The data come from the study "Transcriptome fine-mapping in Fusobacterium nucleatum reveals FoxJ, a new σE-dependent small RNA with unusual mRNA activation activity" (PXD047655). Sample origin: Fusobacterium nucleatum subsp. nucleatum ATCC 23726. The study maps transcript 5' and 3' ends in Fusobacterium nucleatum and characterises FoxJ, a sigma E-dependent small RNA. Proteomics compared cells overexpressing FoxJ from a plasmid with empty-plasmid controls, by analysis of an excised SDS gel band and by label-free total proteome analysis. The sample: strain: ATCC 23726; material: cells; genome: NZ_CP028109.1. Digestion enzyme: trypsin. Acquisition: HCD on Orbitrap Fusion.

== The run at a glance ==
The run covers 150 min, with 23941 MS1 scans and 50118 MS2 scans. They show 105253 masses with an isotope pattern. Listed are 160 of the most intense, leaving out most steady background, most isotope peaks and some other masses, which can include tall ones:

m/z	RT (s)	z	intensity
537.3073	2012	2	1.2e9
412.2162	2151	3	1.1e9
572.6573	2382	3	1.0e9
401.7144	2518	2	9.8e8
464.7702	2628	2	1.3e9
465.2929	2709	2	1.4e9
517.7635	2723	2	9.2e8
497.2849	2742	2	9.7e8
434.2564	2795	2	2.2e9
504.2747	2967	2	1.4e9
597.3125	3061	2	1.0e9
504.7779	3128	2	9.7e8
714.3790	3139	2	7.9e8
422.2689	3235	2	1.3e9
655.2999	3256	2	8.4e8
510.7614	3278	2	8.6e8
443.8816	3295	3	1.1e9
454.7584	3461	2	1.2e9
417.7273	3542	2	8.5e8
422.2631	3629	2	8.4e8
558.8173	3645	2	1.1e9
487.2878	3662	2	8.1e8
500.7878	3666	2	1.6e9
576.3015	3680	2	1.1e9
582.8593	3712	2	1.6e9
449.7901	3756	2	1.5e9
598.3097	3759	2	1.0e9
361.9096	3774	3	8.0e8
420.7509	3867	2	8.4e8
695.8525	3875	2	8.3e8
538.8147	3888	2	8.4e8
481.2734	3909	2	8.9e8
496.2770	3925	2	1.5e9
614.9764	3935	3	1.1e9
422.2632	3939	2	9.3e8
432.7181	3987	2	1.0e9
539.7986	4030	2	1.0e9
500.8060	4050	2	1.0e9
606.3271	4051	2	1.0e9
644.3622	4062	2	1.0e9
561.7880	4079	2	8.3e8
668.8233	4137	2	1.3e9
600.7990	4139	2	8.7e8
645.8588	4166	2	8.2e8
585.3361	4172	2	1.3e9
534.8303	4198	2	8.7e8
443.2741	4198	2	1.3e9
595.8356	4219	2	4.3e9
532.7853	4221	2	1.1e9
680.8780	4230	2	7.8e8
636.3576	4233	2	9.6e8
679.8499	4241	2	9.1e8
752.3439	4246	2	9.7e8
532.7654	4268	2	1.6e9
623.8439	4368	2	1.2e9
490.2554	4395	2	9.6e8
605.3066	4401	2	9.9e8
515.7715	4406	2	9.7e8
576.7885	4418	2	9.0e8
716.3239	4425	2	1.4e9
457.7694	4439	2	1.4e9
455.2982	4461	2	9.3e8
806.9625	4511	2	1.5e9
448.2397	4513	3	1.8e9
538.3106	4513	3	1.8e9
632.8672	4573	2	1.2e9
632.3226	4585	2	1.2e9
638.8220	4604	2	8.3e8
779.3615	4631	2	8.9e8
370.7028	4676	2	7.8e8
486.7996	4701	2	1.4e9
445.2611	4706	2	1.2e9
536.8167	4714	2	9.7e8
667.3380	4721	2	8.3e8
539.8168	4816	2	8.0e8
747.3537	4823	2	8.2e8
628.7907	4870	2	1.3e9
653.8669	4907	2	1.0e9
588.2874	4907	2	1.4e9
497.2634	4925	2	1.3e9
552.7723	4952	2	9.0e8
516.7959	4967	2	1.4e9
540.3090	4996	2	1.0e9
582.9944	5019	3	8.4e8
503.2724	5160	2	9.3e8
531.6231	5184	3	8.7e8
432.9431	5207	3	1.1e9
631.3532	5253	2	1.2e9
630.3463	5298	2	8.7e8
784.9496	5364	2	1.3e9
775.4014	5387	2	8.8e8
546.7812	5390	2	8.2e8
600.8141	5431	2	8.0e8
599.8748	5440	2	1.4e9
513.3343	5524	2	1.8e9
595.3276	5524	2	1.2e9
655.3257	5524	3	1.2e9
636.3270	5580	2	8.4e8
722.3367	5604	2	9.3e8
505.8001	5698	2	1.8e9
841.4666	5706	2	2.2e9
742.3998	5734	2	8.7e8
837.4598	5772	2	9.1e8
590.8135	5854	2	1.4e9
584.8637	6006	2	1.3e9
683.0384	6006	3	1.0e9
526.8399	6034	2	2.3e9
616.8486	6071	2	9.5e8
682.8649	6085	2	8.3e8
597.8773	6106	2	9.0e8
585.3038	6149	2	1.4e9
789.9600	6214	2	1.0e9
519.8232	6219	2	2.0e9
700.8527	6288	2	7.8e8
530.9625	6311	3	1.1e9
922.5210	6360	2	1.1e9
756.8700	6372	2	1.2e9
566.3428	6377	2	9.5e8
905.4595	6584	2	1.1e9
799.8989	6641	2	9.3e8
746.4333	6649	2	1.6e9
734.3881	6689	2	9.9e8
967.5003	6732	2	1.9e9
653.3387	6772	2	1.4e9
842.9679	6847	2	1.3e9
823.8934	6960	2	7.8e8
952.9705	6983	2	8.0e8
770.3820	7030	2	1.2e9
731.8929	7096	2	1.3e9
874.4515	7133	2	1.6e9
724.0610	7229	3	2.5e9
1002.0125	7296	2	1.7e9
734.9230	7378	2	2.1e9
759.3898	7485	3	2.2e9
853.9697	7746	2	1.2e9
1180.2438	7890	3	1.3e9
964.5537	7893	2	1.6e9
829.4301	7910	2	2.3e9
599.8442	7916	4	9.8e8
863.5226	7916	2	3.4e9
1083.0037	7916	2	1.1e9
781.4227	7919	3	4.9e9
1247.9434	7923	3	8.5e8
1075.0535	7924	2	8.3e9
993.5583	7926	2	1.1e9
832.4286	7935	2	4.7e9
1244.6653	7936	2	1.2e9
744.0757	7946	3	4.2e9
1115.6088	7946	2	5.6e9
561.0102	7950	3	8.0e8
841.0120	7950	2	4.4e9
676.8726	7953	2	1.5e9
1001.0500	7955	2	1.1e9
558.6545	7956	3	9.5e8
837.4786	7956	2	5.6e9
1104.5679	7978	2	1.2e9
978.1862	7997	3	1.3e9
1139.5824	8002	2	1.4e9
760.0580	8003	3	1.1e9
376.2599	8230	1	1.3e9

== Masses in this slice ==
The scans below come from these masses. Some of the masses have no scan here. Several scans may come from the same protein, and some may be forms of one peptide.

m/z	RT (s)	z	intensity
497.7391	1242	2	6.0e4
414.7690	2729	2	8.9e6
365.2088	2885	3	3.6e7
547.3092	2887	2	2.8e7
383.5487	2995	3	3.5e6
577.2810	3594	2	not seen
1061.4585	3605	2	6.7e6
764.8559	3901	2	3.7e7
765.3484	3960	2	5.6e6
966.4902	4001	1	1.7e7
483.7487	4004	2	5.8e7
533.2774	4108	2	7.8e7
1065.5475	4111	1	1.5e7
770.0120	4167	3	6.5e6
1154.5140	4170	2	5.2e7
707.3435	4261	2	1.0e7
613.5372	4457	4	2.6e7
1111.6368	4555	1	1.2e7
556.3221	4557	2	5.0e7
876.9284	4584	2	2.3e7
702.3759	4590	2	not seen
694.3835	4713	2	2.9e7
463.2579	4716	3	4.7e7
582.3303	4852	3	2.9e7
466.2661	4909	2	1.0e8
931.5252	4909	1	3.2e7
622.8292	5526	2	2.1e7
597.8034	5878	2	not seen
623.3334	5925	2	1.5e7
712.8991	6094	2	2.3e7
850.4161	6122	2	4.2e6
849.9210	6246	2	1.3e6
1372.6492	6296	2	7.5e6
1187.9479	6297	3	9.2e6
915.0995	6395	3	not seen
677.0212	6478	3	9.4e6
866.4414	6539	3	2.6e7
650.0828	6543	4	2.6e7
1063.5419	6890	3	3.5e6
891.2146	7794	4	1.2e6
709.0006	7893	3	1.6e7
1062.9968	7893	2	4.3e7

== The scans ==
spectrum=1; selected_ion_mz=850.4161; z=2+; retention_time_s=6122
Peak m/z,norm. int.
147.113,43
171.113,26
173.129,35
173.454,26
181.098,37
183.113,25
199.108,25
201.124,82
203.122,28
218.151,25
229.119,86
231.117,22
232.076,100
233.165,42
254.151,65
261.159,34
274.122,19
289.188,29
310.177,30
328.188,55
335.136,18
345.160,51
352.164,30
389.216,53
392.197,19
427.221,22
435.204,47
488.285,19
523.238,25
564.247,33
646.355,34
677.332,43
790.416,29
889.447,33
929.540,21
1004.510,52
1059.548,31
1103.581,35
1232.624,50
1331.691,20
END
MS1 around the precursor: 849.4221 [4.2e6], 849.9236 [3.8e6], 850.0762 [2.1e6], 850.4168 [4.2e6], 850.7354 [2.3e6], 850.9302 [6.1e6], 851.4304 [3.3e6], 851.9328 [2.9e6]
Peptide: AC[+57.0215]LFFGLGADGTVGANK as its M+2 isotope
Probability: 90%
Assigned peaks: 147.11 y1; 232.08 b2; 261.16 y2; 345.16 b3; 389.22 y4; 488.29 y5; 646.36 y7; 889.45 y10; 1059.55 y12

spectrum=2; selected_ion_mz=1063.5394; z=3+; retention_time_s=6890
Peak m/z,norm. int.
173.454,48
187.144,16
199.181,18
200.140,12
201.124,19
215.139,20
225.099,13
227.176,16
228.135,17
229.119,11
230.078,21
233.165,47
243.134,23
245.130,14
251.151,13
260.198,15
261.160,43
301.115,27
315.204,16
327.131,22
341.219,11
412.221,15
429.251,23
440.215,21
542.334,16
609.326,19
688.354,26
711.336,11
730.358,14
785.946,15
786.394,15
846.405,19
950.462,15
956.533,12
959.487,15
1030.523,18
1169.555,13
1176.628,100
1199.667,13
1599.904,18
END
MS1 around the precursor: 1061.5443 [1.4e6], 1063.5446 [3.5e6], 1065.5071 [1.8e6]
Peptide: FLLN[+0.9840]C[+57.0215]VWDKDEVLEHIPDNIKYDLAK
Probability: 55%
Assigned peaks: 200.14 y2-H2O; 201.12 y2-NH3; 233.17 a2; 261.16 b2; 327.13 int PDN; 440.22 int IPDN; 609.33 y5; 711.34 b11++; 730.36 b6-H2O; 950.46 b15++; 1176.63 y10

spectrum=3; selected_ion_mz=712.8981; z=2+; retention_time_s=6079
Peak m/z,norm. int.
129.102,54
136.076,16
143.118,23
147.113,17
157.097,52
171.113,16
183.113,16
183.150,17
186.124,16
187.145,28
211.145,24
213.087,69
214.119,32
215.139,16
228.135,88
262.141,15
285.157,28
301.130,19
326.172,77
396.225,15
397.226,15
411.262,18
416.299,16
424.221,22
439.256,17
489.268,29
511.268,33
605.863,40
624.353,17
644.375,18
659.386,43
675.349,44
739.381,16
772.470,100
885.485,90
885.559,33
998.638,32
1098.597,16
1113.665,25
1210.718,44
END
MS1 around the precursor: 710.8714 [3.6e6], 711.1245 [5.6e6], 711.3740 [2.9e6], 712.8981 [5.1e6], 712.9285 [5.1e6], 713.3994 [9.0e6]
Peptide: GVAVNVPIWNLDK
Probability: 99%
Assigned peaks: 129.10 a2; 147.11 y1; 157.10 b2; 228.14 b3; 262.14 y2; 285.16 int AVN; 397.23 int PIW; 424.22 b5-NH3; 489.27 y4; 511.27 int PIWN; 624.35 int PIWNL; 675.35 y5; 739.38 int PIWNLD; 885.49 y7; 1098.60 y9
Probable second peptide in the scan: LTPDLILNELRK (2+, m/z 712.93): 215.14 b2; 416.30 y3; 659.39 y5; 772.47 y6; 885.56 y7; 998.64 y8; 1113.67 y9; 1210.72 y10

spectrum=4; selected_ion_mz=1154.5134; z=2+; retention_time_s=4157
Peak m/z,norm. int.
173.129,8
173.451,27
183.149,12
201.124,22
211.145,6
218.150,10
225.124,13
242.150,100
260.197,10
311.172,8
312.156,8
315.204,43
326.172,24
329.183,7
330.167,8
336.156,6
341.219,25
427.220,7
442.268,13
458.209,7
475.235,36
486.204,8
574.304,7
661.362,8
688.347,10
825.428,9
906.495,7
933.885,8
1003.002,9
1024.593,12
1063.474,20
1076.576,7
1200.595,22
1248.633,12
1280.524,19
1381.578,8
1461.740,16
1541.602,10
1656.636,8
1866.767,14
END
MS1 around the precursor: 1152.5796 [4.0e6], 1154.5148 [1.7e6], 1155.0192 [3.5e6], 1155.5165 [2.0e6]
Peptide: IQVTPLDC[+57.0215]TGC[+57.0215]GSC[+57.0215]ANVC[+57.0215]PAK
Probability: 99%
Assigned peaks: 183.15 int PL-CO; 201.12 y2-NH3; 211.15 int PL; 218.15 y2; 225.12 b2-NH3; 242.15 b2; 311.17 int QVT-H2O; 315.20 y3; 326.17 int PLD; 329.18 int QVT; 341.22 b3; 427.22 int TPLD; 442.27 b4; 458.21 y4-NH3; 475.24 y4; 486.20 int PLDC[+57.0215]; 574.30 y5; 688.35 y6; 933.89 y17++; 1063.47 y10; 1280.52 y12; 1381.58 y13; 1541.60 y14; 1656.64 y15; 1866.77 y17

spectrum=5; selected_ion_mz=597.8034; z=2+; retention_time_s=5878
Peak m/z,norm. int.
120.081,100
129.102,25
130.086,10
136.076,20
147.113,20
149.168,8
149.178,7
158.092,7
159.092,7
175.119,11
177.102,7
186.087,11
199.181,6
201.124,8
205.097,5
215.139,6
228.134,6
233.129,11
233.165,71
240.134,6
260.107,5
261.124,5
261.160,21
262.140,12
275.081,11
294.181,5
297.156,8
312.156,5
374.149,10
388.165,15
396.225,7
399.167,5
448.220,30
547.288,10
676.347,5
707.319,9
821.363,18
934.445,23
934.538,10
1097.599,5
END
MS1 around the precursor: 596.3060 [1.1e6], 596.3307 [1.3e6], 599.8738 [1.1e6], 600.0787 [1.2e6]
Peptide: FLLNC[+57.0215]VWDK
Probability: 99%
Assigned peaks: 120.08 F immonium; 129.10 y1-H2O; 130.09 y1-NH3; 147.11 y1; 159.09 W immonium; 228.13 int LN; 233.17 a2; 260.11 int C[+57.0215]V; 261.16 b2; 262.14 y2; 275.08 int NC[+57.0215]; 374.15 int NC[+57.0215]V; 388.17 int LNC[+57.0215]; 448.22 y3; 547.29 y4; 707.32 y5; 821.36 y6; 934.45 y7

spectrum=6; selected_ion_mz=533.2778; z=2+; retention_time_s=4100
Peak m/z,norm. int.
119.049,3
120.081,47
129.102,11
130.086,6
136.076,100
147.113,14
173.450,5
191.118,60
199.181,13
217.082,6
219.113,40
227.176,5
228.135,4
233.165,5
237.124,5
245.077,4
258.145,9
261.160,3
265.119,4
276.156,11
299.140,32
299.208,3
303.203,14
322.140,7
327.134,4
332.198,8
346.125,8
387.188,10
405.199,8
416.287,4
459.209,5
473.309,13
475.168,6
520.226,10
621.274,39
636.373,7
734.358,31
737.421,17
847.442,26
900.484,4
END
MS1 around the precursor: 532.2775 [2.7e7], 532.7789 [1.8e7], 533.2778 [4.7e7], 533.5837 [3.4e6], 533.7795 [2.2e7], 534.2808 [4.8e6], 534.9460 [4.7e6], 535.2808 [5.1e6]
Peptide: AFLITDEEK
Probability: 99%
Assigned peaks: 120.08 F immonium; 129.10 y1-H2O; 130.09 y1-NH3; 147.11 y1; 191.12 a2; 199.18 int LI-CO; 217.08 int TD; 219.11 b2; 227.18 int LI; 233.17 int FL-CO; 245.08 int DE; 258.15 y2-H2O; 261.16 int FL; 276.16 y2; 332.20 b3; 346.13 int TDE; 387.19 y3-H2O; 405.20 y3; 459.21 int ITDE; 475.17 int TDEE; 520.23 y4; 621.27 y5; 734.36 y6; 847.44 y7
Probable second peptide in the scan: YYTYGIGVK (2+, m/z 532.28): 303.20 y3; 327.13 b2; 416.29 y4; 473.31 y5; 636.37 y6; 737.42 y7; 900.48 y8

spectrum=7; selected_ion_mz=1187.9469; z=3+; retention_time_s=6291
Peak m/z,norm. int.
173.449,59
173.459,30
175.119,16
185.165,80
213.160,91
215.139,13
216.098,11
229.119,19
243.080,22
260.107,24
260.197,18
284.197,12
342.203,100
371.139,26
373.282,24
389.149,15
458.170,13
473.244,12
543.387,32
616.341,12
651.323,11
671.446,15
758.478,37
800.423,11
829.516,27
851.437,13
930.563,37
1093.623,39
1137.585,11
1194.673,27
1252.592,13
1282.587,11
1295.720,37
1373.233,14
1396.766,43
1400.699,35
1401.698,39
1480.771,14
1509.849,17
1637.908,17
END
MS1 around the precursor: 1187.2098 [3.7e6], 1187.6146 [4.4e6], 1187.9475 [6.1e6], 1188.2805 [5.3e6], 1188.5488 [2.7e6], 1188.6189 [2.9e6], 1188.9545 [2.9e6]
Peptide: LVEMQSEGGAAGTVHGSLEAGALTTTYTASQGLLLK
Probability: 80%
Lower-ranked matches: LVEMQSEGGAAGTVHGSLQAGALTTTYTASQGLLLK as its M+1 isotope (prob. 10%)
Assigned peaks (top candidate): 185.17 a2; 213.16 b2; 215.14 int LT; 216.10 int QS; 229.12 int VE; 260.11 int MQ; 260.20 y2; 284.20 int GLL; 342.20 b3; 371.14 int EMQ-H2O; 373.28 y3; 389.15 int EMQ; 473.24 b4; 543.39 y5; 671.45 y6; 758.48 y7; 829.52 y8; 930.56 y9; 1093.62 y10; 1194.67 y11; 1295.72 y12; 1373.23 y29++; 1396.77 y13; 1509.85 y14; 1637.91 y16

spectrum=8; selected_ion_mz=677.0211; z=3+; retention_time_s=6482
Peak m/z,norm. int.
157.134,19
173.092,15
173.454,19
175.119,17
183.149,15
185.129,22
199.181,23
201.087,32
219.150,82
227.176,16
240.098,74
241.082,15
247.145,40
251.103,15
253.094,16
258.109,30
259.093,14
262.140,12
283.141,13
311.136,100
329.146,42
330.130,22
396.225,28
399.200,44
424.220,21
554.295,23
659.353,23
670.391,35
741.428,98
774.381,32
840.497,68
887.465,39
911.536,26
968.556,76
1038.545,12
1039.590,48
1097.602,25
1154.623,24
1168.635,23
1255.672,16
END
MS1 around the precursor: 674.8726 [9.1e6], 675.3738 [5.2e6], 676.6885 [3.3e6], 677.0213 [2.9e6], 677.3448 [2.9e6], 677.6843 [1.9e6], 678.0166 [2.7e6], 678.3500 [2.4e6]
Peptide: none found
Seems to contain ions of: FVVNGEETGPILDFIHDK (3+, m/z 677.35): 247.15 b2; 262.14 y2; 399.20 y3; 659.35 y5; 774.38 y6; 887.47 y7; 1097.60 y9; 1154.62 y10; 1255.67 y11

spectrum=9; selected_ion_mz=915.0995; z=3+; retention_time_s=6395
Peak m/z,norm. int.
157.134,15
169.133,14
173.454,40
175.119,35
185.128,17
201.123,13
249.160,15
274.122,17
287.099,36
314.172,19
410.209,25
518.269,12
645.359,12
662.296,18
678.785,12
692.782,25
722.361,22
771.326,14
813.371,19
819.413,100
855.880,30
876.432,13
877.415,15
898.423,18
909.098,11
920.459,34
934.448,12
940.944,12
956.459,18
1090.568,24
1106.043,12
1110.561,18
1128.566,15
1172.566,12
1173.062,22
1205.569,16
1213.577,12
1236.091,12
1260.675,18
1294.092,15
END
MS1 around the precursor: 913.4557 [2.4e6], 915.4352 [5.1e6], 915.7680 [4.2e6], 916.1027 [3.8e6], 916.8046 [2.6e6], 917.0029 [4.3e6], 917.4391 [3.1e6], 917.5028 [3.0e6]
Peptide: no peptide assigned

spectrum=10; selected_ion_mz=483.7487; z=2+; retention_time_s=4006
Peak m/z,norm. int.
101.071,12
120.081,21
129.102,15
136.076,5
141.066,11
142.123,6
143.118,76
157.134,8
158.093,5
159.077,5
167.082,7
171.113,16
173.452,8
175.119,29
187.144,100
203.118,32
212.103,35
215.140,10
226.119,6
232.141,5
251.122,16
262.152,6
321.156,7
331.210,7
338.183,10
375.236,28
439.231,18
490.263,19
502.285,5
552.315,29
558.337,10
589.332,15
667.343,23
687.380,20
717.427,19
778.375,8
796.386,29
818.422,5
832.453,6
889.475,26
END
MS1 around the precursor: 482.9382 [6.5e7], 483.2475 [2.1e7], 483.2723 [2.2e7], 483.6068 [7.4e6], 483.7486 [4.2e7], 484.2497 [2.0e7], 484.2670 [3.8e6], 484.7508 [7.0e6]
Peptide: GLEDLTYR
Probability: 99%
Assigned peaks: 136.08 Y immonium; 143.12 a2; 158.09 y1-NH3; 171.11 b2; 175.12 y1; 321.16 y2-NH3; 338.18 y2; 439.23 y3; 552.32 y4; 667.34 y5; 778.38 y6-H2O; 796.39 y6
Probable second peptide in the scan: TLGTALGDKVDISR (3+, m/z 482.60): 215.14 b2; 262.15 y2; 375.24 y3; 490.26 y4; 589.33 y5; 717.43 y6; 832.45 y7; 889.48 y8

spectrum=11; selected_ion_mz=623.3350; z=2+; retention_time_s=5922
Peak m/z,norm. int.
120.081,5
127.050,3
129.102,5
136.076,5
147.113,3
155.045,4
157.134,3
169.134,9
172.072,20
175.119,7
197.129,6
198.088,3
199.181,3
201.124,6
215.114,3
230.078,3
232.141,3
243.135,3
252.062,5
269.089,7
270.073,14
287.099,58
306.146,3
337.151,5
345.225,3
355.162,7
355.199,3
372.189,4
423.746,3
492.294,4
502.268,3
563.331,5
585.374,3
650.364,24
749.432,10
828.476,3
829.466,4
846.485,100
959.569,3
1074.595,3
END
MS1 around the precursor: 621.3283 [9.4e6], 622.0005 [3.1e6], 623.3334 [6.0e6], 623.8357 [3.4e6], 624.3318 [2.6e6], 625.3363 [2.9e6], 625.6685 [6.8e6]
Peptide: GNDLPVSAFLGR
Probability: 99%
Assigned peaks: 120.08 F immonium; 155.05 b2-NH3; 169.13 int PV-CO; 172.07 b2; 175.12 y1; 197.13 int PV; 215.11 y2-NH3; 230.08 int ND; 232.14 y2; 269.09 b3-H2O; 270.07 b3-NH3; 287.10 b3; 306.15 int SAF; 345.23 y3; 355.20 int PVSA; 423.75 y8++; 492.29 y4; 502.27 int PVSAF; 563.33 y5; 650.36 y6; 749.43 y7; 828.48 y8-H2O; 829.47 y8-NH3; 846.49 y8; 959.57 y9; 1074.60 y10

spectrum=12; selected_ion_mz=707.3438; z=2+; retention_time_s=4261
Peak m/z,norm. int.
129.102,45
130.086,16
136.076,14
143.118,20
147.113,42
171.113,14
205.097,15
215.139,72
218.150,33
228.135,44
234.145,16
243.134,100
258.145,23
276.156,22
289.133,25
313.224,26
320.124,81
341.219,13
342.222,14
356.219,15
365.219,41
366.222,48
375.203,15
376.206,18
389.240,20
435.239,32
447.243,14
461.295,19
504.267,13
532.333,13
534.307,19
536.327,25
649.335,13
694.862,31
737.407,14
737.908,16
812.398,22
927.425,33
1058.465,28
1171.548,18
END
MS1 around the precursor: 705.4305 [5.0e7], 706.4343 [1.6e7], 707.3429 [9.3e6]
Peptide: IELMDYDVC[+57.0215]KK
Probability: 99%
Assigned peaks: 129.10 y1-H2O; 130.09 y1-NH3; 136.08 Y immonium; 147.11 y1; 215.14 a2; 243.13 b2; 356.22 b3; 435.24 y3; 534.31 y4; 649.34 y5; 812.40 y6; 927.43 y7; 1058.47 y8; 1171.55 y9

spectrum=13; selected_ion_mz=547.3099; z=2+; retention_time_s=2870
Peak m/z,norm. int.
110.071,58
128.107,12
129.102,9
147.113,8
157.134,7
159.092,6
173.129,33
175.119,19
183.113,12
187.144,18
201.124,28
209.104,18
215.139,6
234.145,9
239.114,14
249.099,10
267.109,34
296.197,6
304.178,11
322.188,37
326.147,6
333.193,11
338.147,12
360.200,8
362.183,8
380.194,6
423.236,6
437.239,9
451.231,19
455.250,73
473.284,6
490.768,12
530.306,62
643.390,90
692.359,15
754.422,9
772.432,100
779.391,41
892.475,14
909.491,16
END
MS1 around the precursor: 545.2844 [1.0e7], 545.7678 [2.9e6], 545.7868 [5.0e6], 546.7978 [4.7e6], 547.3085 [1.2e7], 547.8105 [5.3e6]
Peptide: LAHEIGLGQR
Probability: 99%
Assigned peaks: 110.07 H immonium; 157.13 a2; 175.12 y1; 209.10 int AH; 239.11 int HE-CO; 249.10 int HE-H2O; 267.11 int HE; 304.18 b3-H2O; 322.19 b3; 338.15 int AHE; 360.20 y3; 362.18 int HEI-H2O; 380.19 int HEI; 423.24 a4; 451.23 b4; 455.25 y8++; 473.28 y4; 490.77 y9++; 530.31 y5; 643.39 y6; 754.42 y7-H2O; 772.43 y7; 909.49 y8

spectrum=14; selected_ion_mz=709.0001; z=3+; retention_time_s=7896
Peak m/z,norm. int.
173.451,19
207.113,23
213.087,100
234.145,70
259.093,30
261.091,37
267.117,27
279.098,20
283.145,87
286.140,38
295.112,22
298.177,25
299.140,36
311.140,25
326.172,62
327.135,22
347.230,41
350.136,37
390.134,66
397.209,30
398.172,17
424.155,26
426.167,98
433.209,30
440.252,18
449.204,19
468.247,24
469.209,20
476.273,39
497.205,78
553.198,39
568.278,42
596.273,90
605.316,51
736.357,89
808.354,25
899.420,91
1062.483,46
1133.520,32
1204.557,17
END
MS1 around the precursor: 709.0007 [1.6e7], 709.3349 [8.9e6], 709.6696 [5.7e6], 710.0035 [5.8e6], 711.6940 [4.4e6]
Peptide: FYDAVPDIAAYYMEEISK
Probability: 99%
Assigned peaks: 213.09 int PD; 234.15 y2; 259.09 int EE; 261.09 int ME; 267.12 int YM-CO; 279.10 int YD; 283.15 a2; 286.14 int DAV; 295.11 int YM; 299.14 int YY-CO; 311.14 b2; 326.17 int PDI; 327.14 int YY; 347.23 y3; 350.14 int YDA; 390.13 int MEE; 397.21 int PDIA; 398.17 a3; 424.16 int YME; 426.17 b3; 449.20 int YDAV; 468.25 int PDIAA; 469.21 a4; 476.27 y4; 497.21 b4; 553.20 int YMEE; 568.28 a5; 596.27 b5; 605.32 y5; 736.36 y6; 808.35 b7; 899.42 y7; 1062.48 y8; 1133.52 y9; 1204.56 y10

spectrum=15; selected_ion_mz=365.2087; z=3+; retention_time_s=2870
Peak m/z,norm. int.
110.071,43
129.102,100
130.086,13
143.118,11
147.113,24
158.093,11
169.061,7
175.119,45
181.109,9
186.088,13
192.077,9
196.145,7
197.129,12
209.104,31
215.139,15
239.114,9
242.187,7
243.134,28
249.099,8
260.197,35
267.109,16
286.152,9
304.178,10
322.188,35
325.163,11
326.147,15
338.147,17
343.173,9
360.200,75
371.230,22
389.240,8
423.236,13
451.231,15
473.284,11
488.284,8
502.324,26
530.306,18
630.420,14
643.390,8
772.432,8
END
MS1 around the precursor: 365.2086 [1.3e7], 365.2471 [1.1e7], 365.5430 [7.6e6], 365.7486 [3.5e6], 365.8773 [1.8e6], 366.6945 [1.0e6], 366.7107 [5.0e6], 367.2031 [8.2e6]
Same neutral mass as scan 13, in a different charge state and at about the same time. The peaks in common include scan 13's b3, b4, y1, y3, y4, y5, y6 and y7.
Peptide: LAHEIGLGQR
Probability: 99%
Assigned peaks: 110.07 H immonium; 158.09 y1-NH3; 175.12 y1; 286.15 y2-NH3; 304.18 b3-H2O; 322.19 b3; 338.15 int AHE; 343.17 y3-NH3; 360.20 y3; 423.24 a4; 451.23 b4; 473.28 y4; 530.31 y5; 643.39 y6; 772.43 y7

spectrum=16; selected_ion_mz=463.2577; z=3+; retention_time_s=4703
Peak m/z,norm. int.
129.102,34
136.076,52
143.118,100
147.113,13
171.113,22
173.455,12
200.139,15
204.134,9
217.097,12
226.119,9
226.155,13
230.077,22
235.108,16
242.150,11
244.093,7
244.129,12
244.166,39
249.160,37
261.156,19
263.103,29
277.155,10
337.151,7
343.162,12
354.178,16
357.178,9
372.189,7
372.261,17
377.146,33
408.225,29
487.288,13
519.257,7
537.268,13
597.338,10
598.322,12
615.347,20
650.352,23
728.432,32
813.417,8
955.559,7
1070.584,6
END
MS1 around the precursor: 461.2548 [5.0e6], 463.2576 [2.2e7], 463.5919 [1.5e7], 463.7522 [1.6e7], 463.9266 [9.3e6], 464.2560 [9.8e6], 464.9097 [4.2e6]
Peptide: AVFDNLLQDKPK
Probability: 99%
Assigned peaks: 129.10 y1-H2O; 143.12 a2; 147.11 y1; 171.11 b2; 226.16 y2-H2O; 230.08 int DN; 235.11 int FD-CO; 242.15 int LQ; 244.09 int QD; 244.13 int DK; 244.17 y2; 263.10 int FD; 343.16 int DNL; 357.18 int LQD; 372.19 int QDK; 372.26 y3; 377.15 int FDN; 487.29 y4; 597.34 y5-H2O; 598.32 y5-NH3; 615.35 y5; 650.35 y11-NH3++; 728.43 y6; 955.56 y8; 1070.58 y9
Probable second peptide in the scan: LYIEFGGK (2+, m/z 463.75): 204.13 y2; 261.16 y3; 277.16 b2; 408.23 y4; 537.27 y5; 813.42 y7

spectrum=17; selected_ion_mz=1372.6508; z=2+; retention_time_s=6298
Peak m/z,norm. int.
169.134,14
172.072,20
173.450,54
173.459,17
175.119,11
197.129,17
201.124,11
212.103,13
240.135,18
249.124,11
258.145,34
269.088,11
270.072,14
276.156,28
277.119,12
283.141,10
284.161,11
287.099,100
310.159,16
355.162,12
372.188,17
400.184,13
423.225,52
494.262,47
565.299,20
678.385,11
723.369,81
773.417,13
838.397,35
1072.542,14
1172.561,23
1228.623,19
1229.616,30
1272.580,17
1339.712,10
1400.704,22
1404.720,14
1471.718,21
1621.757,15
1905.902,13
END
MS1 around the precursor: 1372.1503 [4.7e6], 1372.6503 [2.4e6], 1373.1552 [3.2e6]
Peptide: GNDLPVSAFLGREDGTFEN[+0.9840]GTAAFEK as its M+1 isotope
Probability: 90%
Assigned peaks: 169.13 int PV-CO; 172.07 b2; 197.13 int PV; 249.12 int TF; 258.15 y2-H2O; 269.09 b3-H2O; 270.07 b3-NH3; 276.16 y2; 277.12 int FE; 284.16 int PVS; 287.10 b3; 372.19 a4; 400.18 b4; 423.23 y3; 494.26 y4; 565.30 y5; 723.37 y7; 838.40 y8; 1172.56 y22++; 1272.58 y12; 1471.72 b14; 1905.90 b18

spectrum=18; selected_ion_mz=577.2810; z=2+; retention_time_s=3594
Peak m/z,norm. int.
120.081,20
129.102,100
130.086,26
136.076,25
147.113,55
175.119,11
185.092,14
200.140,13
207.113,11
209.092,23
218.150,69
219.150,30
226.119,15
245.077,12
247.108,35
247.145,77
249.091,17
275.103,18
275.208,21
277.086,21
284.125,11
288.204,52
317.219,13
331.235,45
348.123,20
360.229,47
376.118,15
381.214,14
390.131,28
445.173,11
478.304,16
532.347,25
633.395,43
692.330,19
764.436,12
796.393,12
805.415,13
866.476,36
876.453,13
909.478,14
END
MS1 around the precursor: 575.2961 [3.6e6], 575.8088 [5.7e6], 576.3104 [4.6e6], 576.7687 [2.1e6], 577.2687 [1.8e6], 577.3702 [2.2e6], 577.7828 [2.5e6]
Peptide: [-17.0265]-QYDMTSGLKK
Probability: 99%
Assigned peaks: 129.10 y1-H2O; 130.09 y1-NH3; 136.08 Y immonium; 147.11 y1; 247.11 a2; 275.10 b2; 275.21 y2; 348.12 int DMT; 390.13 b3; 532.35 y5; 633.40 y6; 764.44 y7

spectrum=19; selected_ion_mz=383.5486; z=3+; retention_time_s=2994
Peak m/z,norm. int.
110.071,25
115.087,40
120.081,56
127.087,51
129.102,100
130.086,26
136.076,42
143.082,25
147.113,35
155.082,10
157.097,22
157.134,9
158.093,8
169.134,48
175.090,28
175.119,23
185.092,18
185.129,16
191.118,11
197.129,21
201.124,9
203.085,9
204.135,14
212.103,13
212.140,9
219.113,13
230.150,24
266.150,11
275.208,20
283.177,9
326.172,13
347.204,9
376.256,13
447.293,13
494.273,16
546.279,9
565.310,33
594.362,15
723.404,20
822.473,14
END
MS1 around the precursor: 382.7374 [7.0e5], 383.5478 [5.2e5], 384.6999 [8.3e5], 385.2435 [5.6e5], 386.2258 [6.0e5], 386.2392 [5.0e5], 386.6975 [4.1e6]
Peptide: AASPVEFATKK
Probability: 99%
Assigned peaks: 115.09 a2; 120.08 F immonium; 129.10 y1-H2O; 130.09 y1-NH3; 143.08 b2; 147.11 y1; 212.10 b3-H2O; 275.21 y2; 326.17 int PVE; 376.26 y3; 447.29 y4; 594.36 y5; 723.40 y6; 822.47 y7

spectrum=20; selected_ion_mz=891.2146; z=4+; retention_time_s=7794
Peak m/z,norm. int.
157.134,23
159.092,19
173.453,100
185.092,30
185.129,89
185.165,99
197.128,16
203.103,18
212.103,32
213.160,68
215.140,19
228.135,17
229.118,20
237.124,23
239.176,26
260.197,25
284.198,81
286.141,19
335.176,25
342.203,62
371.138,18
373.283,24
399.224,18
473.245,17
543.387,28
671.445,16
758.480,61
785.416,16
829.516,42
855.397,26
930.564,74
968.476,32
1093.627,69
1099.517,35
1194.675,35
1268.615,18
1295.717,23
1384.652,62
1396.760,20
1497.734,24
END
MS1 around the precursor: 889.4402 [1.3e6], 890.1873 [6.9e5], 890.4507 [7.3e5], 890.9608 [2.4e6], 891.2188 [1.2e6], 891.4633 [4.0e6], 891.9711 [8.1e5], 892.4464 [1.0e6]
Peptide: LVEMQSEGGAAGTVHGSLQAGALTTTYTASQGLLLK as its M+1 isotope
Probability: 60%
Lower-ranked matches: LVEMQSEGGAAGTVHGSLEAGALTTTYTASQGLLLK (prob. 30%)
Assigned peaks (top candidate): 157.13 int AL-CO; 185.09 int TT-H2O; 185.13 int AL; 185.17 a2; 197.13 int LT-H2O; 203.10 int TT; 213.16 b2; 215.14 int LT; 229.12 int VE; 260.20 y2; 284.20 int GLL; 342.20 b3; 373.28 y3; 473.25 b4; 543.39 y5; 671.45 y6; 758.48 y7; 829.52 y8; 930.56 y9; 1093.63 y10; 1194.68 y11; 1295.72 y12; 1396.76 y13

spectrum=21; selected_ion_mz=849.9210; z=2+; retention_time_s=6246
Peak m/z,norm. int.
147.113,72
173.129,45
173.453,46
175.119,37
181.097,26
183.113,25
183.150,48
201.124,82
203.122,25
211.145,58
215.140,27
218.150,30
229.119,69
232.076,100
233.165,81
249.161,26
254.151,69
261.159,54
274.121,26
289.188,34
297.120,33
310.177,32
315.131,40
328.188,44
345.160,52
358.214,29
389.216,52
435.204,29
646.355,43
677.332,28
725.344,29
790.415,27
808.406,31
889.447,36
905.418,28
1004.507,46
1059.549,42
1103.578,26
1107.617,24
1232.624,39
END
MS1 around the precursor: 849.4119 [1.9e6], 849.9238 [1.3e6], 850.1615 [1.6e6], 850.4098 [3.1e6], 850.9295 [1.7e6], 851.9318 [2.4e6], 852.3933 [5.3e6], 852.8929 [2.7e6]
Peptide: AC[+57.0215]LFFGLGADGTVGANK as its M+1 isotope
Probability: 99%
Assigned peaks: 147.11 y1; 232.08 b2; 261.16 y2; 345.16 b3; 389.22 y4; 646.36 y7; 889.45 y10; 1059.55 y12

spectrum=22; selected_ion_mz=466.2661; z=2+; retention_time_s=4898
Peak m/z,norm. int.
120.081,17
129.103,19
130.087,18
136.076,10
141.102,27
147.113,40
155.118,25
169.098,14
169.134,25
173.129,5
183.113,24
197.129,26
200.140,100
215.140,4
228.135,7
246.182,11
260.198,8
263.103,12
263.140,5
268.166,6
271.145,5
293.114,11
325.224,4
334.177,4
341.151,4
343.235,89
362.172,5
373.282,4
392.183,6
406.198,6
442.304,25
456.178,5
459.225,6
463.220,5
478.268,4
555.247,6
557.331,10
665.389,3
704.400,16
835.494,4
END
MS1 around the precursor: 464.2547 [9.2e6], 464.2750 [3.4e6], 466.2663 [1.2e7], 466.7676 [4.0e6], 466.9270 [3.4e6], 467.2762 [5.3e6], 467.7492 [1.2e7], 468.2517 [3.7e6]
Peptide: NIFDVPVK
Probability: 99%
Assigned peaks: 120.08 F immonium; 129.10 y1-H2O; 130.09 y1-NH3; 147.11 y1; 169.13 int VP-CO; 197.13 int VP; 200.14 a2; 228.14 b2; 246.18 y2; 263.10 int FD; 325.22 y3-H2O; 343.24 y3; 362.17 int FDV; 442.30 y4; 459.23 int FDVP; 557.33 y5; 704.40 y6

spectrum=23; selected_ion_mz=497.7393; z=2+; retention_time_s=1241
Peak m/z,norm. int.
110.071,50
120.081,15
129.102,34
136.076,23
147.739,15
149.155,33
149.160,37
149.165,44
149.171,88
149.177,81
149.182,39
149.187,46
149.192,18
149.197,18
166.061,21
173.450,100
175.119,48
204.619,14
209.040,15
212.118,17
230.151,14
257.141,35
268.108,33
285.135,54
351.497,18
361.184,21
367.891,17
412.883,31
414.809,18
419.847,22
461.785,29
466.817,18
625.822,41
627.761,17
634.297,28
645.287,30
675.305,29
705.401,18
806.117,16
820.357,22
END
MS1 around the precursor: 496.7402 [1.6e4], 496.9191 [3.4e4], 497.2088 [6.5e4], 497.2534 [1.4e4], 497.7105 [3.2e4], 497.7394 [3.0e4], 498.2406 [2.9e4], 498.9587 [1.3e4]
Peptide: YRGAADADR
Probability: 35%
Assigned peaks: 136.08 Y immonium; 175.12 y1; 361.18 y3; 634.30 b6; 675.31 y7; 820.36 b8

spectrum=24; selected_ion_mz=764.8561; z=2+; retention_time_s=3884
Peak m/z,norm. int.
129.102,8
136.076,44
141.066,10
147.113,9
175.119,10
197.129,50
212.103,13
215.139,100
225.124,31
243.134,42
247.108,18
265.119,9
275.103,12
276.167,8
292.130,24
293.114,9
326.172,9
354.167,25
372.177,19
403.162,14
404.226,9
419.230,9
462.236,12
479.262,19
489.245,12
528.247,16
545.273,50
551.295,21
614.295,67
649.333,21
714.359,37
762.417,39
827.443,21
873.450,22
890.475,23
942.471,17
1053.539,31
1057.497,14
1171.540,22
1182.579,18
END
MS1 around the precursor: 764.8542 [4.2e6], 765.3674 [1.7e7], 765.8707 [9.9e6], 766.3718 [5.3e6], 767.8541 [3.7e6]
Peptide: GTAQNDDIYFQTR
Probability: 99%
Assigned peaks: 136.08 Y immonium; 141.07 b2-H2O; 175.12 y1; 212.10 b3-H2O; 276.17 y2; 404.23 y3; 551.30 y4; 714.36 y5; 827.44 y6; 942.47 y7; 1057.50 y8; 1171.54 y9

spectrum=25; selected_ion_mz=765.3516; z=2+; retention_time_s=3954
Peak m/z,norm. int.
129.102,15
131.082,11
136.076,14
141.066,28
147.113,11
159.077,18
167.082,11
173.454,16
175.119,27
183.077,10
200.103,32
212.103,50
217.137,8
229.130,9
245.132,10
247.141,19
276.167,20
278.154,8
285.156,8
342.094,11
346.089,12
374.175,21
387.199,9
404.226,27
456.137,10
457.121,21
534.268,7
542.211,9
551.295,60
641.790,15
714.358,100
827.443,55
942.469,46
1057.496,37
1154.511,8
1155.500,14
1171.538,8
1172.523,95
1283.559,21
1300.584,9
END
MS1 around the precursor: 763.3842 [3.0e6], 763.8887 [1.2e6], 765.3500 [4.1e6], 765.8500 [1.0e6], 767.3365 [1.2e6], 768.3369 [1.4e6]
Relative to scan 24, this peptide measures about 0.99 Da heavier. Recurring here: scan 24's y1, y2, y3, y4, y5, y6, y7 and y8. Moved by the same mass: that scan's y9 to 1172.52.
Peptide: GTAQN[+0.9840]DDIYFQTR
Probability: 99%
Assigned peaks: 131.08 a2; 136.08 Y immonium; 141.07 b2-H2O; 159.08 b2; 175.12 y1; 200.10 int AQ; 212.10 b3-H2O; 276.17 y2; 346.09 int N[+0.9840]DD; 387.20 y3-NH3; 404.23 y3; 534.27 y4-NH3; 551.30 y4; 641.79 y10-H2O++; 714.36 y5; 827.44 y6; 942.47 y7; 1057.50 y8; 1154.51 y9-H2O; 1155.50 y9-NH3; 1172.52 y9; 1283.56 y10-NH3; 1300.58 y10

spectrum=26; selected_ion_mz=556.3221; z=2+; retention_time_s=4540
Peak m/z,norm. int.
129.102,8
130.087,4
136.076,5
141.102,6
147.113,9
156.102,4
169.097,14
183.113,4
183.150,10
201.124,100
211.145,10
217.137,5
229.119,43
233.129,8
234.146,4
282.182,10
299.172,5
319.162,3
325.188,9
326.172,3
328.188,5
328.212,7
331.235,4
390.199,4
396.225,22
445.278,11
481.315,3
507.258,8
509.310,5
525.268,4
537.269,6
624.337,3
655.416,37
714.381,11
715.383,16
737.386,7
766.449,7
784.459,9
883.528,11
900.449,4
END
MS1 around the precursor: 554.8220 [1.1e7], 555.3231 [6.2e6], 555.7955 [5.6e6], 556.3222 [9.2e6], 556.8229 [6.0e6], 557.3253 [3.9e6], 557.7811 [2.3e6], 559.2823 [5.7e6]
Peptide: DIVEPINAIK
Probability: 99%
Assigned peaks: 129.10 y1-H2O; 130.09 y1-NH3; 147.11 y1; 201.12 a2; 229.12 b2; 299.17 int INA; 325.19 int PIN; 326.17 int VEP; 328.19 b3; 328.21 y6++; 331.24 y3; 396.23 int PINA; 445.28 y4; 509.31 int PINAI; 655.42 y6; 766.45 y7-H2O; 784.46 y7; 883.53 y8
Probable second peptide in the scan: IPYTVFAGDK (2+, m/z 555.80): 211.15 b2; 319.16 y3; 390.20 y4; 537.27 y5; 737.39 y7; 900.45 y8

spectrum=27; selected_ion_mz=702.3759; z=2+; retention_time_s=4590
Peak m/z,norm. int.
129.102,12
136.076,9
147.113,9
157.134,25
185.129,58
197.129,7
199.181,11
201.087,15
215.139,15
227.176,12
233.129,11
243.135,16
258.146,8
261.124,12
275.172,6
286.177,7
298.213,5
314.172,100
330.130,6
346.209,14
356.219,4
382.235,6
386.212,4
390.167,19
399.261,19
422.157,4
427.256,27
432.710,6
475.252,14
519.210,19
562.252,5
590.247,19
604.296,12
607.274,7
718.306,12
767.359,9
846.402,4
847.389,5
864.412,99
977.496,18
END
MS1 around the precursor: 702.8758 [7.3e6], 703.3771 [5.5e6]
Peptide: LAEIIPYEEAQK
Probability: 99%
Assigned peaks: 129.10 y1-H2O; 136.08 Y immonium; 147.11 y1; 157.13 a2; 185.13 b2; 199.18 int II-CO; 201.09 int AE; 215.14 int EI-CO; 227.18 int II; 233.13 int PY-CO; 243.14 int EI; 258.15 y2-NH3; 261.12 int PY; 275.17 y2; 286.18 a3; 314.17 b3; 330.13 int EEA; 346.21 y3; 356.22 int EII; 390.17 int PYE; 399.26 a4; 422.16 int YEE; 427.26 b4; 432.71 y7++; 475.25 y4; 519.21 int PYEE; 590.25 int PYEEA; 604.30 y5; 718.31 int PYEEAQ; 767.36 y6; 846.40 y7-H2O; 847.39 y7-NH3; 864.41 y7; 977.50 y8

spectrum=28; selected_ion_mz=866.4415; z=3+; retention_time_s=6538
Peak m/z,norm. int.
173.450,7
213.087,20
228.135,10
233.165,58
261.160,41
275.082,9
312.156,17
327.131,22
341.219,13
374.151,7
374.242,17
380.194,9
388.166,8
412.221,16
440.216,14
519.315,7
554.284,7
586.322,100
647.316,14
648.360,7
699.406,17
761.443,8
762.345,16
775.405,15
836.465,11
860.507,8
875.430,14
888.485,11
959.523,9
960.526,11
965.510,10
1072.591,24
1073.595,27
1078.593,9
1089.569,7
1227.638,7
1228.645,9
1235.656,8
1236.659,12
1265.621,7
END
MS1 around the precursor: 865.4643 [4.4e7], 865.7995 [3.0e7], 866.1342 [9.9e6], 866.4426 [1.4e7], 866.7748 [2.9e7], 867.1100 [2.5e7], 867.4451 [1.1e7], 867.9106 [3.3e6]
Peptide: FLLNC[+57.0215]VWDKDEVLEHIPDNIK
Probability: 90%
Assigned peaks: 213.09 int PD; 228.14 int LN; 233.17 a2; 261.16 b2; 275.08 int NC[+57.0215]; 327.13 int PDN; 341.22 int LLN; 374.15 int NC[+57.0215]V; 374.24 b3; 380.19 int LEH; 388.17 int LNC[+57.0215]; 440.22 int IPDN; 586.32 y5; 699.41 y6; 836.47 y7; 965.51 y8; 1078.59 y9
Probable second peptide in the scan: KIEGAEFLAQGTIYPDVIESVSVK (3+, m/z 865.13): 519.32 y5; 648.36 y6; 761.44 y7; 775.41 b7; 860.51 y8; 888.49 b8; 959.52 b9; 1072.59 y10; 1235.66 y11

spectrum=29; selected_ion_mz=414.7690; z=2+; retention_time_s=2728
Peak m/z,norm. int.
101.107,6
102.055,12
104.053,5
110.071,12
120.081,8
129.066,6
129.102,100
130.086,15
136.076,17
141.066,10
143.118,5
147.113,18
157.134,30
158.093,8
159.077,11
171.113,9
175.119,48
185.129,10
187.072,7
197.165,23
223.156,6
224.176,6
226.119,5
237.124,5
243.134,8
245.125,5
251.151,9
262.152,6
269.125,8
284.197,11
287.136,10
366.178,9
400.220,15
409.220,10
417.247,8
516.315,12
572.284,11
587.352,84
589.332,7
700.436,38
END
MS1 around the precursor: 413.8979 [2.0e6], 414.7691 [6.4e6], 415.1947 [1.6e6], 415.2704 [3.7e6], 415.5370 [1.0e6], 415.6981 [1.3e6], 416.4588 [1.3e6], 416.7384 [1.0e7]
Peptide: KIAVLER
Probability: 95%
Assigned peaks: 101.11 a1; 102.06 E immonium; 158.09 y1-NH3; 175.12 y1; 224.18 b2-H2O; 284.20 int IAV; 287.14 y2-NH3; 400.22 y3-NH3; 417.25 y3; 516.32 y4; 587.35 y5; 700.44 y6

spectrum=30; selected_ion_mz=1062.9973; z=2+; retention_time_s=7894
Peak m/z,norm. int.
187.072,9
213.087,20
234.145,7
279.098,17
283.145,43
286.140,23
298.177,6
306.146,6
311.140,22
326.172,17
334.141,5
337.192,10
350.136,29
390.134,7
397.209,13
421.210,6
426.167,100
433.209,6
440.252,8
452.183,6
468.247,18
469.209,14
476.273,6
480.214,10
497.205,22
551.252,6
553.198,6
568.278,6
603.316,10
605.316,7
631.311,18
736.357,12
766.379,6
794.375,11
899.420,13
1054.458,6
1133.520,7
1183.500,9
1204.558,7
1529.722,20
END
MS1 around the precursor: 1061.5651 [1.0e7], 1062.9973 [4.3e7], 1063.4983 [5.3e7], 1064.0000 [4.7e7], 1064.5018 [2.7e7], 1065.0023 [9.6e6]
Same neutral mass as scan 14, at another charge and at about the same time. Shared peaks include that scan's b4, y2, y4, y5, y6, y7, y9 and y10.
Peptide: FYDAVPDIAAYYMEEISK
Probability: 99%
Assigned peaks: 187.07 int DA; 213.09 int PD; 234.15 y2; 279.10 int YD; 283.15 a2; 286.14 int DAV; 306.15 int AAY; 311.14 b2; 326.17 int PDI; 350.14 int YDA; 390.13 int MEE; 397.21 int PDIA; 426.17 b3; 468.25 int PDIAA; 469.21 a4; 476.27 y4; 497.21 b4; 553.20 int YMEE; 605.32 y5; 631.31 int PDIAAY; 736.36 y6; 899.42 y7; 1133.52 y9; 1204.56 y10; 1529.72 y13

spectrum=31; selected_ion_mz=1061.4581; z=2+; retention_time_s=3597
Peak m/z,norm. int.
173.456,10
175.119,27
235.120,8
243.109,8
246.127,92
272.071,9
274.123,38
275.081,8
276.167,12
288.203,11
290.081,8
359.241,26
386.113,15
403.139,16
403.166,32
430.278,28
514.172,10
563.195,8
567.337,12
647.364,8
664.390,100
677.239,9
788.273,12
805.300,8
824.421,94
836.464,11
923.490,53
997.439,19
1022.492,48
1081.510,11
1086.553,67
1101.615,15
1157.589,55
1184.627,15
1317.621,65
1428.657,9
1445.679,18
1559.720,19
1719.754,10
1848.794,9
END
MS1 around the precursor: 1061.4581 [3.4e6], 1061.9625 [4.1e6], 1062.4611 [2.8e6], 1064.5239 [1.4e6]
Peptide: C[+57.0215]IEC[+57.0215]NQC[+57.0215]AYVC[+57.0215]PHAAIR
Probability: 99%
Assigned peaks: 175.12 y1; 235.12 int PH; 243.11 int NQ; 246.13 a2; 272.07 int EC[+57.0215]-H2O; 274.12 b2; 275.08 int C[+57.0215]N; 288.20 y2; 290.08 int EC[+57.0215]; 359.24 y3; 403.14 int C[+57.0215]NQ; 403.17 b3; 430.28 y4; 563.20 b4; 567.34 y5; 647.36 y6-NH3; 664.39 y6; 677.24 b5; 788.27 b6-NH3; 805.30 b6; 824.42 y7; 923.49 y8; 1086.55 y9; 1157.59 y10; 1317.62 y11; 1428.66 y12-NH3; 1445.68 y12; 1559.72 y13; 1719.75 y14; 1848.79 y15

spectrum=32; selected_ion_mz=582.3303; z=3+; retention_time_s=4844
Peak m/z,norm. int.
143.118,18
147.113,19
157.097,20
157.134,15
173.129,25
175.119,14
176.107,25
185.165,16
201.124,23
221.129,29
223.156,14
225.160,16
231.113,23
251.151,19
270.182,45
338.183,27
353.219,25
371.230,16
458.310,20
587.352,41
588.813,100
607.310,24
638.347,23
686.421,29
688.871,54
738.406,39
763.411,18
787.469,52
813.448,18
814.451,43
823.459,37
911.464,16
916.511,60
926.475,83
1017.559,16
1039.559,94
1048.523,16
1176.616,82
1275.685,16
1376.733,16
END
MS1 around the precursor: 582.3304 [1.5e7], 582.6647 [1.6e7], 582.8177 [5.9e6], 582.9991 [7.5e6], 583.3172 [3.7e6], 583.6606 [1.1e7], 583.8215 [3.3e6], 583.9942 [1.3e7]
Peptide: VGLVTVHLYRPFSEK
Probability: 99%
Assigned peaks: 147.11 y1; 157.10 b2; 173.13 int VT-CO; 201.12 int VT; 223.16 int HL-CO; 251.15 int HL; 270.18 b3; 338.18 int TVH; 371.23 int GLVT; 588.81 y9++; 607.31 y5; 638.35 y10++; 688.87 y11++; 738.41 y12++; 763.41 y6; 814.45 y14-H2O++; 823.46 y14++; 926.48 y7; 1039.56 y8; 1176.62 y9; 1275.69 y10; 1376.73 y11

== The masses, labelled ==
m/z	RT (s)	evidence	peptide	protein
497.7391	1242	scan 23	YRGAADADR (only a guess)	nifJ, if the peptide is right
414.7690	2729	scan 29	KIAVLER	nifJ
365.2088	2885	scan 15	LAHEIGLGQR	nifJ
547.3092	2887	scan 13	LAHEIGLGQR	nifJ
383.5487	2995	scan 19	AASPVEFATKK	nifJ
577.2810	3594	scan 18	[-17.0265]-QYDMTSGLKK	nifJ
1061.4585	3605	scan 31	C[+57.0215]IEC[+57.0215]NQC[+57.0215]AYVC[+57.0215]PHAAIR	nifJ
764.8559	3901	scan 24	GTAQNDDIYFQTR	nifJ
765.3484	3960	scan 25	GTAQN[+0.9840]DDIYFQTR	nifJ
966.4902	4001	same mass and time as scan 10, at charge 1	GLEDLTYR	nifJ
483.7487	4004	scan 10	GLEDLTYR	nifJ
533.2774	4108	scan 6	AFLITDEEK	nifJ
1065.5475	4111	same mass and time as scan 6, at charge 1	AFLITDEEK	nifJ
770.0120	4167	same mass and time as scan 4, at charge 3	IQVTPLDC[+57.0215]TGC[+57.0215]GSC[+57.0215]ANVC[+57.0215]PAK	nifJ
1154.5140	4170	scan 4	IQVTPLDC[+57.0215]TGC[+57.0215]GSC[+57.0215]ANVC[+57.0215]PAK	nifJ
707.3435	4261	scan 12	IELMDYDVC[+57.0215]KK	nifJ
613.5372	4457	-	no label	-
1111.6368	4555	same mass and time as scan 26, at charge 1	DIVEPINAIK	nifJ
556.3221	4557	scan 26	DIVEPINAIK	nifJ
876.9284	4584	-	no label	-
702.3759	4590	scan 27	LAEIIPYEEAQK	nifJ
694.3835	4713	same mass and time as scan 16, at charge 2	AVFDNLLQDKPK	nifJ
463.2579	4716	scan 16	AVFDNLLQDKPK	nifJ
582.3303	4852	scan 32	VGLVTVHLYRPFSEK	nifJ
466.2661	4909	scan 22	NIFDVPVK	nifJ
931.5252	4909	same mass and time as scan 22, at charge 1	NIFDVPVK	nifJ
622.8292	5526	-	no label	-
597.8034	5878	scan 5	FLLNC[+57.0215]VWDK	nifJ
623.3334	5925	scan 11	GNDLPVSAFLGR	nifJ
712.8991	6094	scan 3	GVAVNVPIWNLDK	nifJ
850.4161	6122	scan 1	AC[+57.0215]LFFGLGADGTVGANK as its M+2 isotope	nifJ
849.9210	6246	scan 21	AC[+57.0215]LFFGLGADGTVGANK as its M+1 isotope	nifJ
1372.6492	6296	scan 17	GNDLPVSAFLGREDGTFEN[+0.9840]GTAAFEK as its M+1 isotope	nifJ
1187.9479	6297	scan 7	LVEMQSEGGAAGTVHGSLEAGALTTTYTASQGLLLK (uncertain)	nifJ, if the peptide is right
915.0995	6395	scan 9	no label	-
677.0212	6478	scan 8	no label	-
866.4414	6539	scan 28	FLLNC[+57.0215]VWDKDEVLEHIPDNIK	nifJ
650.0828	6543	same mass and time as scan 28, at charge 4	FLLNC[+57.0215]VWDKDEVLEHIPDNIK	nifJ
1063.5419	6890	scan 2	FLLN[+0.9840]C[+57.0215]VWDKDEVLEHIPDNIKYDLAK (uncertain)	nifJ, if the peptide is right
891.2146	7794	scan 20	LVEMQSEGGAAGTVHGSLQAGALTTTYTASQGLLLK as its M+1 isotope (uncertain)	nifJ, if the peptide is right
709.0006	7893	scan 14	FYDAVPDIAAYYMEEISK	nifJ
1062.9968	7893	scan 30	FYDAVPDIAAYYMEEISK	nifJ

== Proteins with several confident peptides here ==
- Scans 1, 3, 4, 5, 6, 10, 11, 12, 13, 14, 15, 16, 17, 18, 19, 21, 22, 24, 25, 26, 27, 28, 29, 30, 31 and 32: 22 peptides of Pyruvate synthase (nifJ, D5RDA3). These scans cover residues 52-59, 185-195, 219-231, 237-254, 299-313, 325-331, 378-389, 420-436, 498-507, 511-531, 549-558, 570-581, 653-688, 690-739 and 744-772 of its 1190 residues. Scans 2, 7 and 23 may belong here too.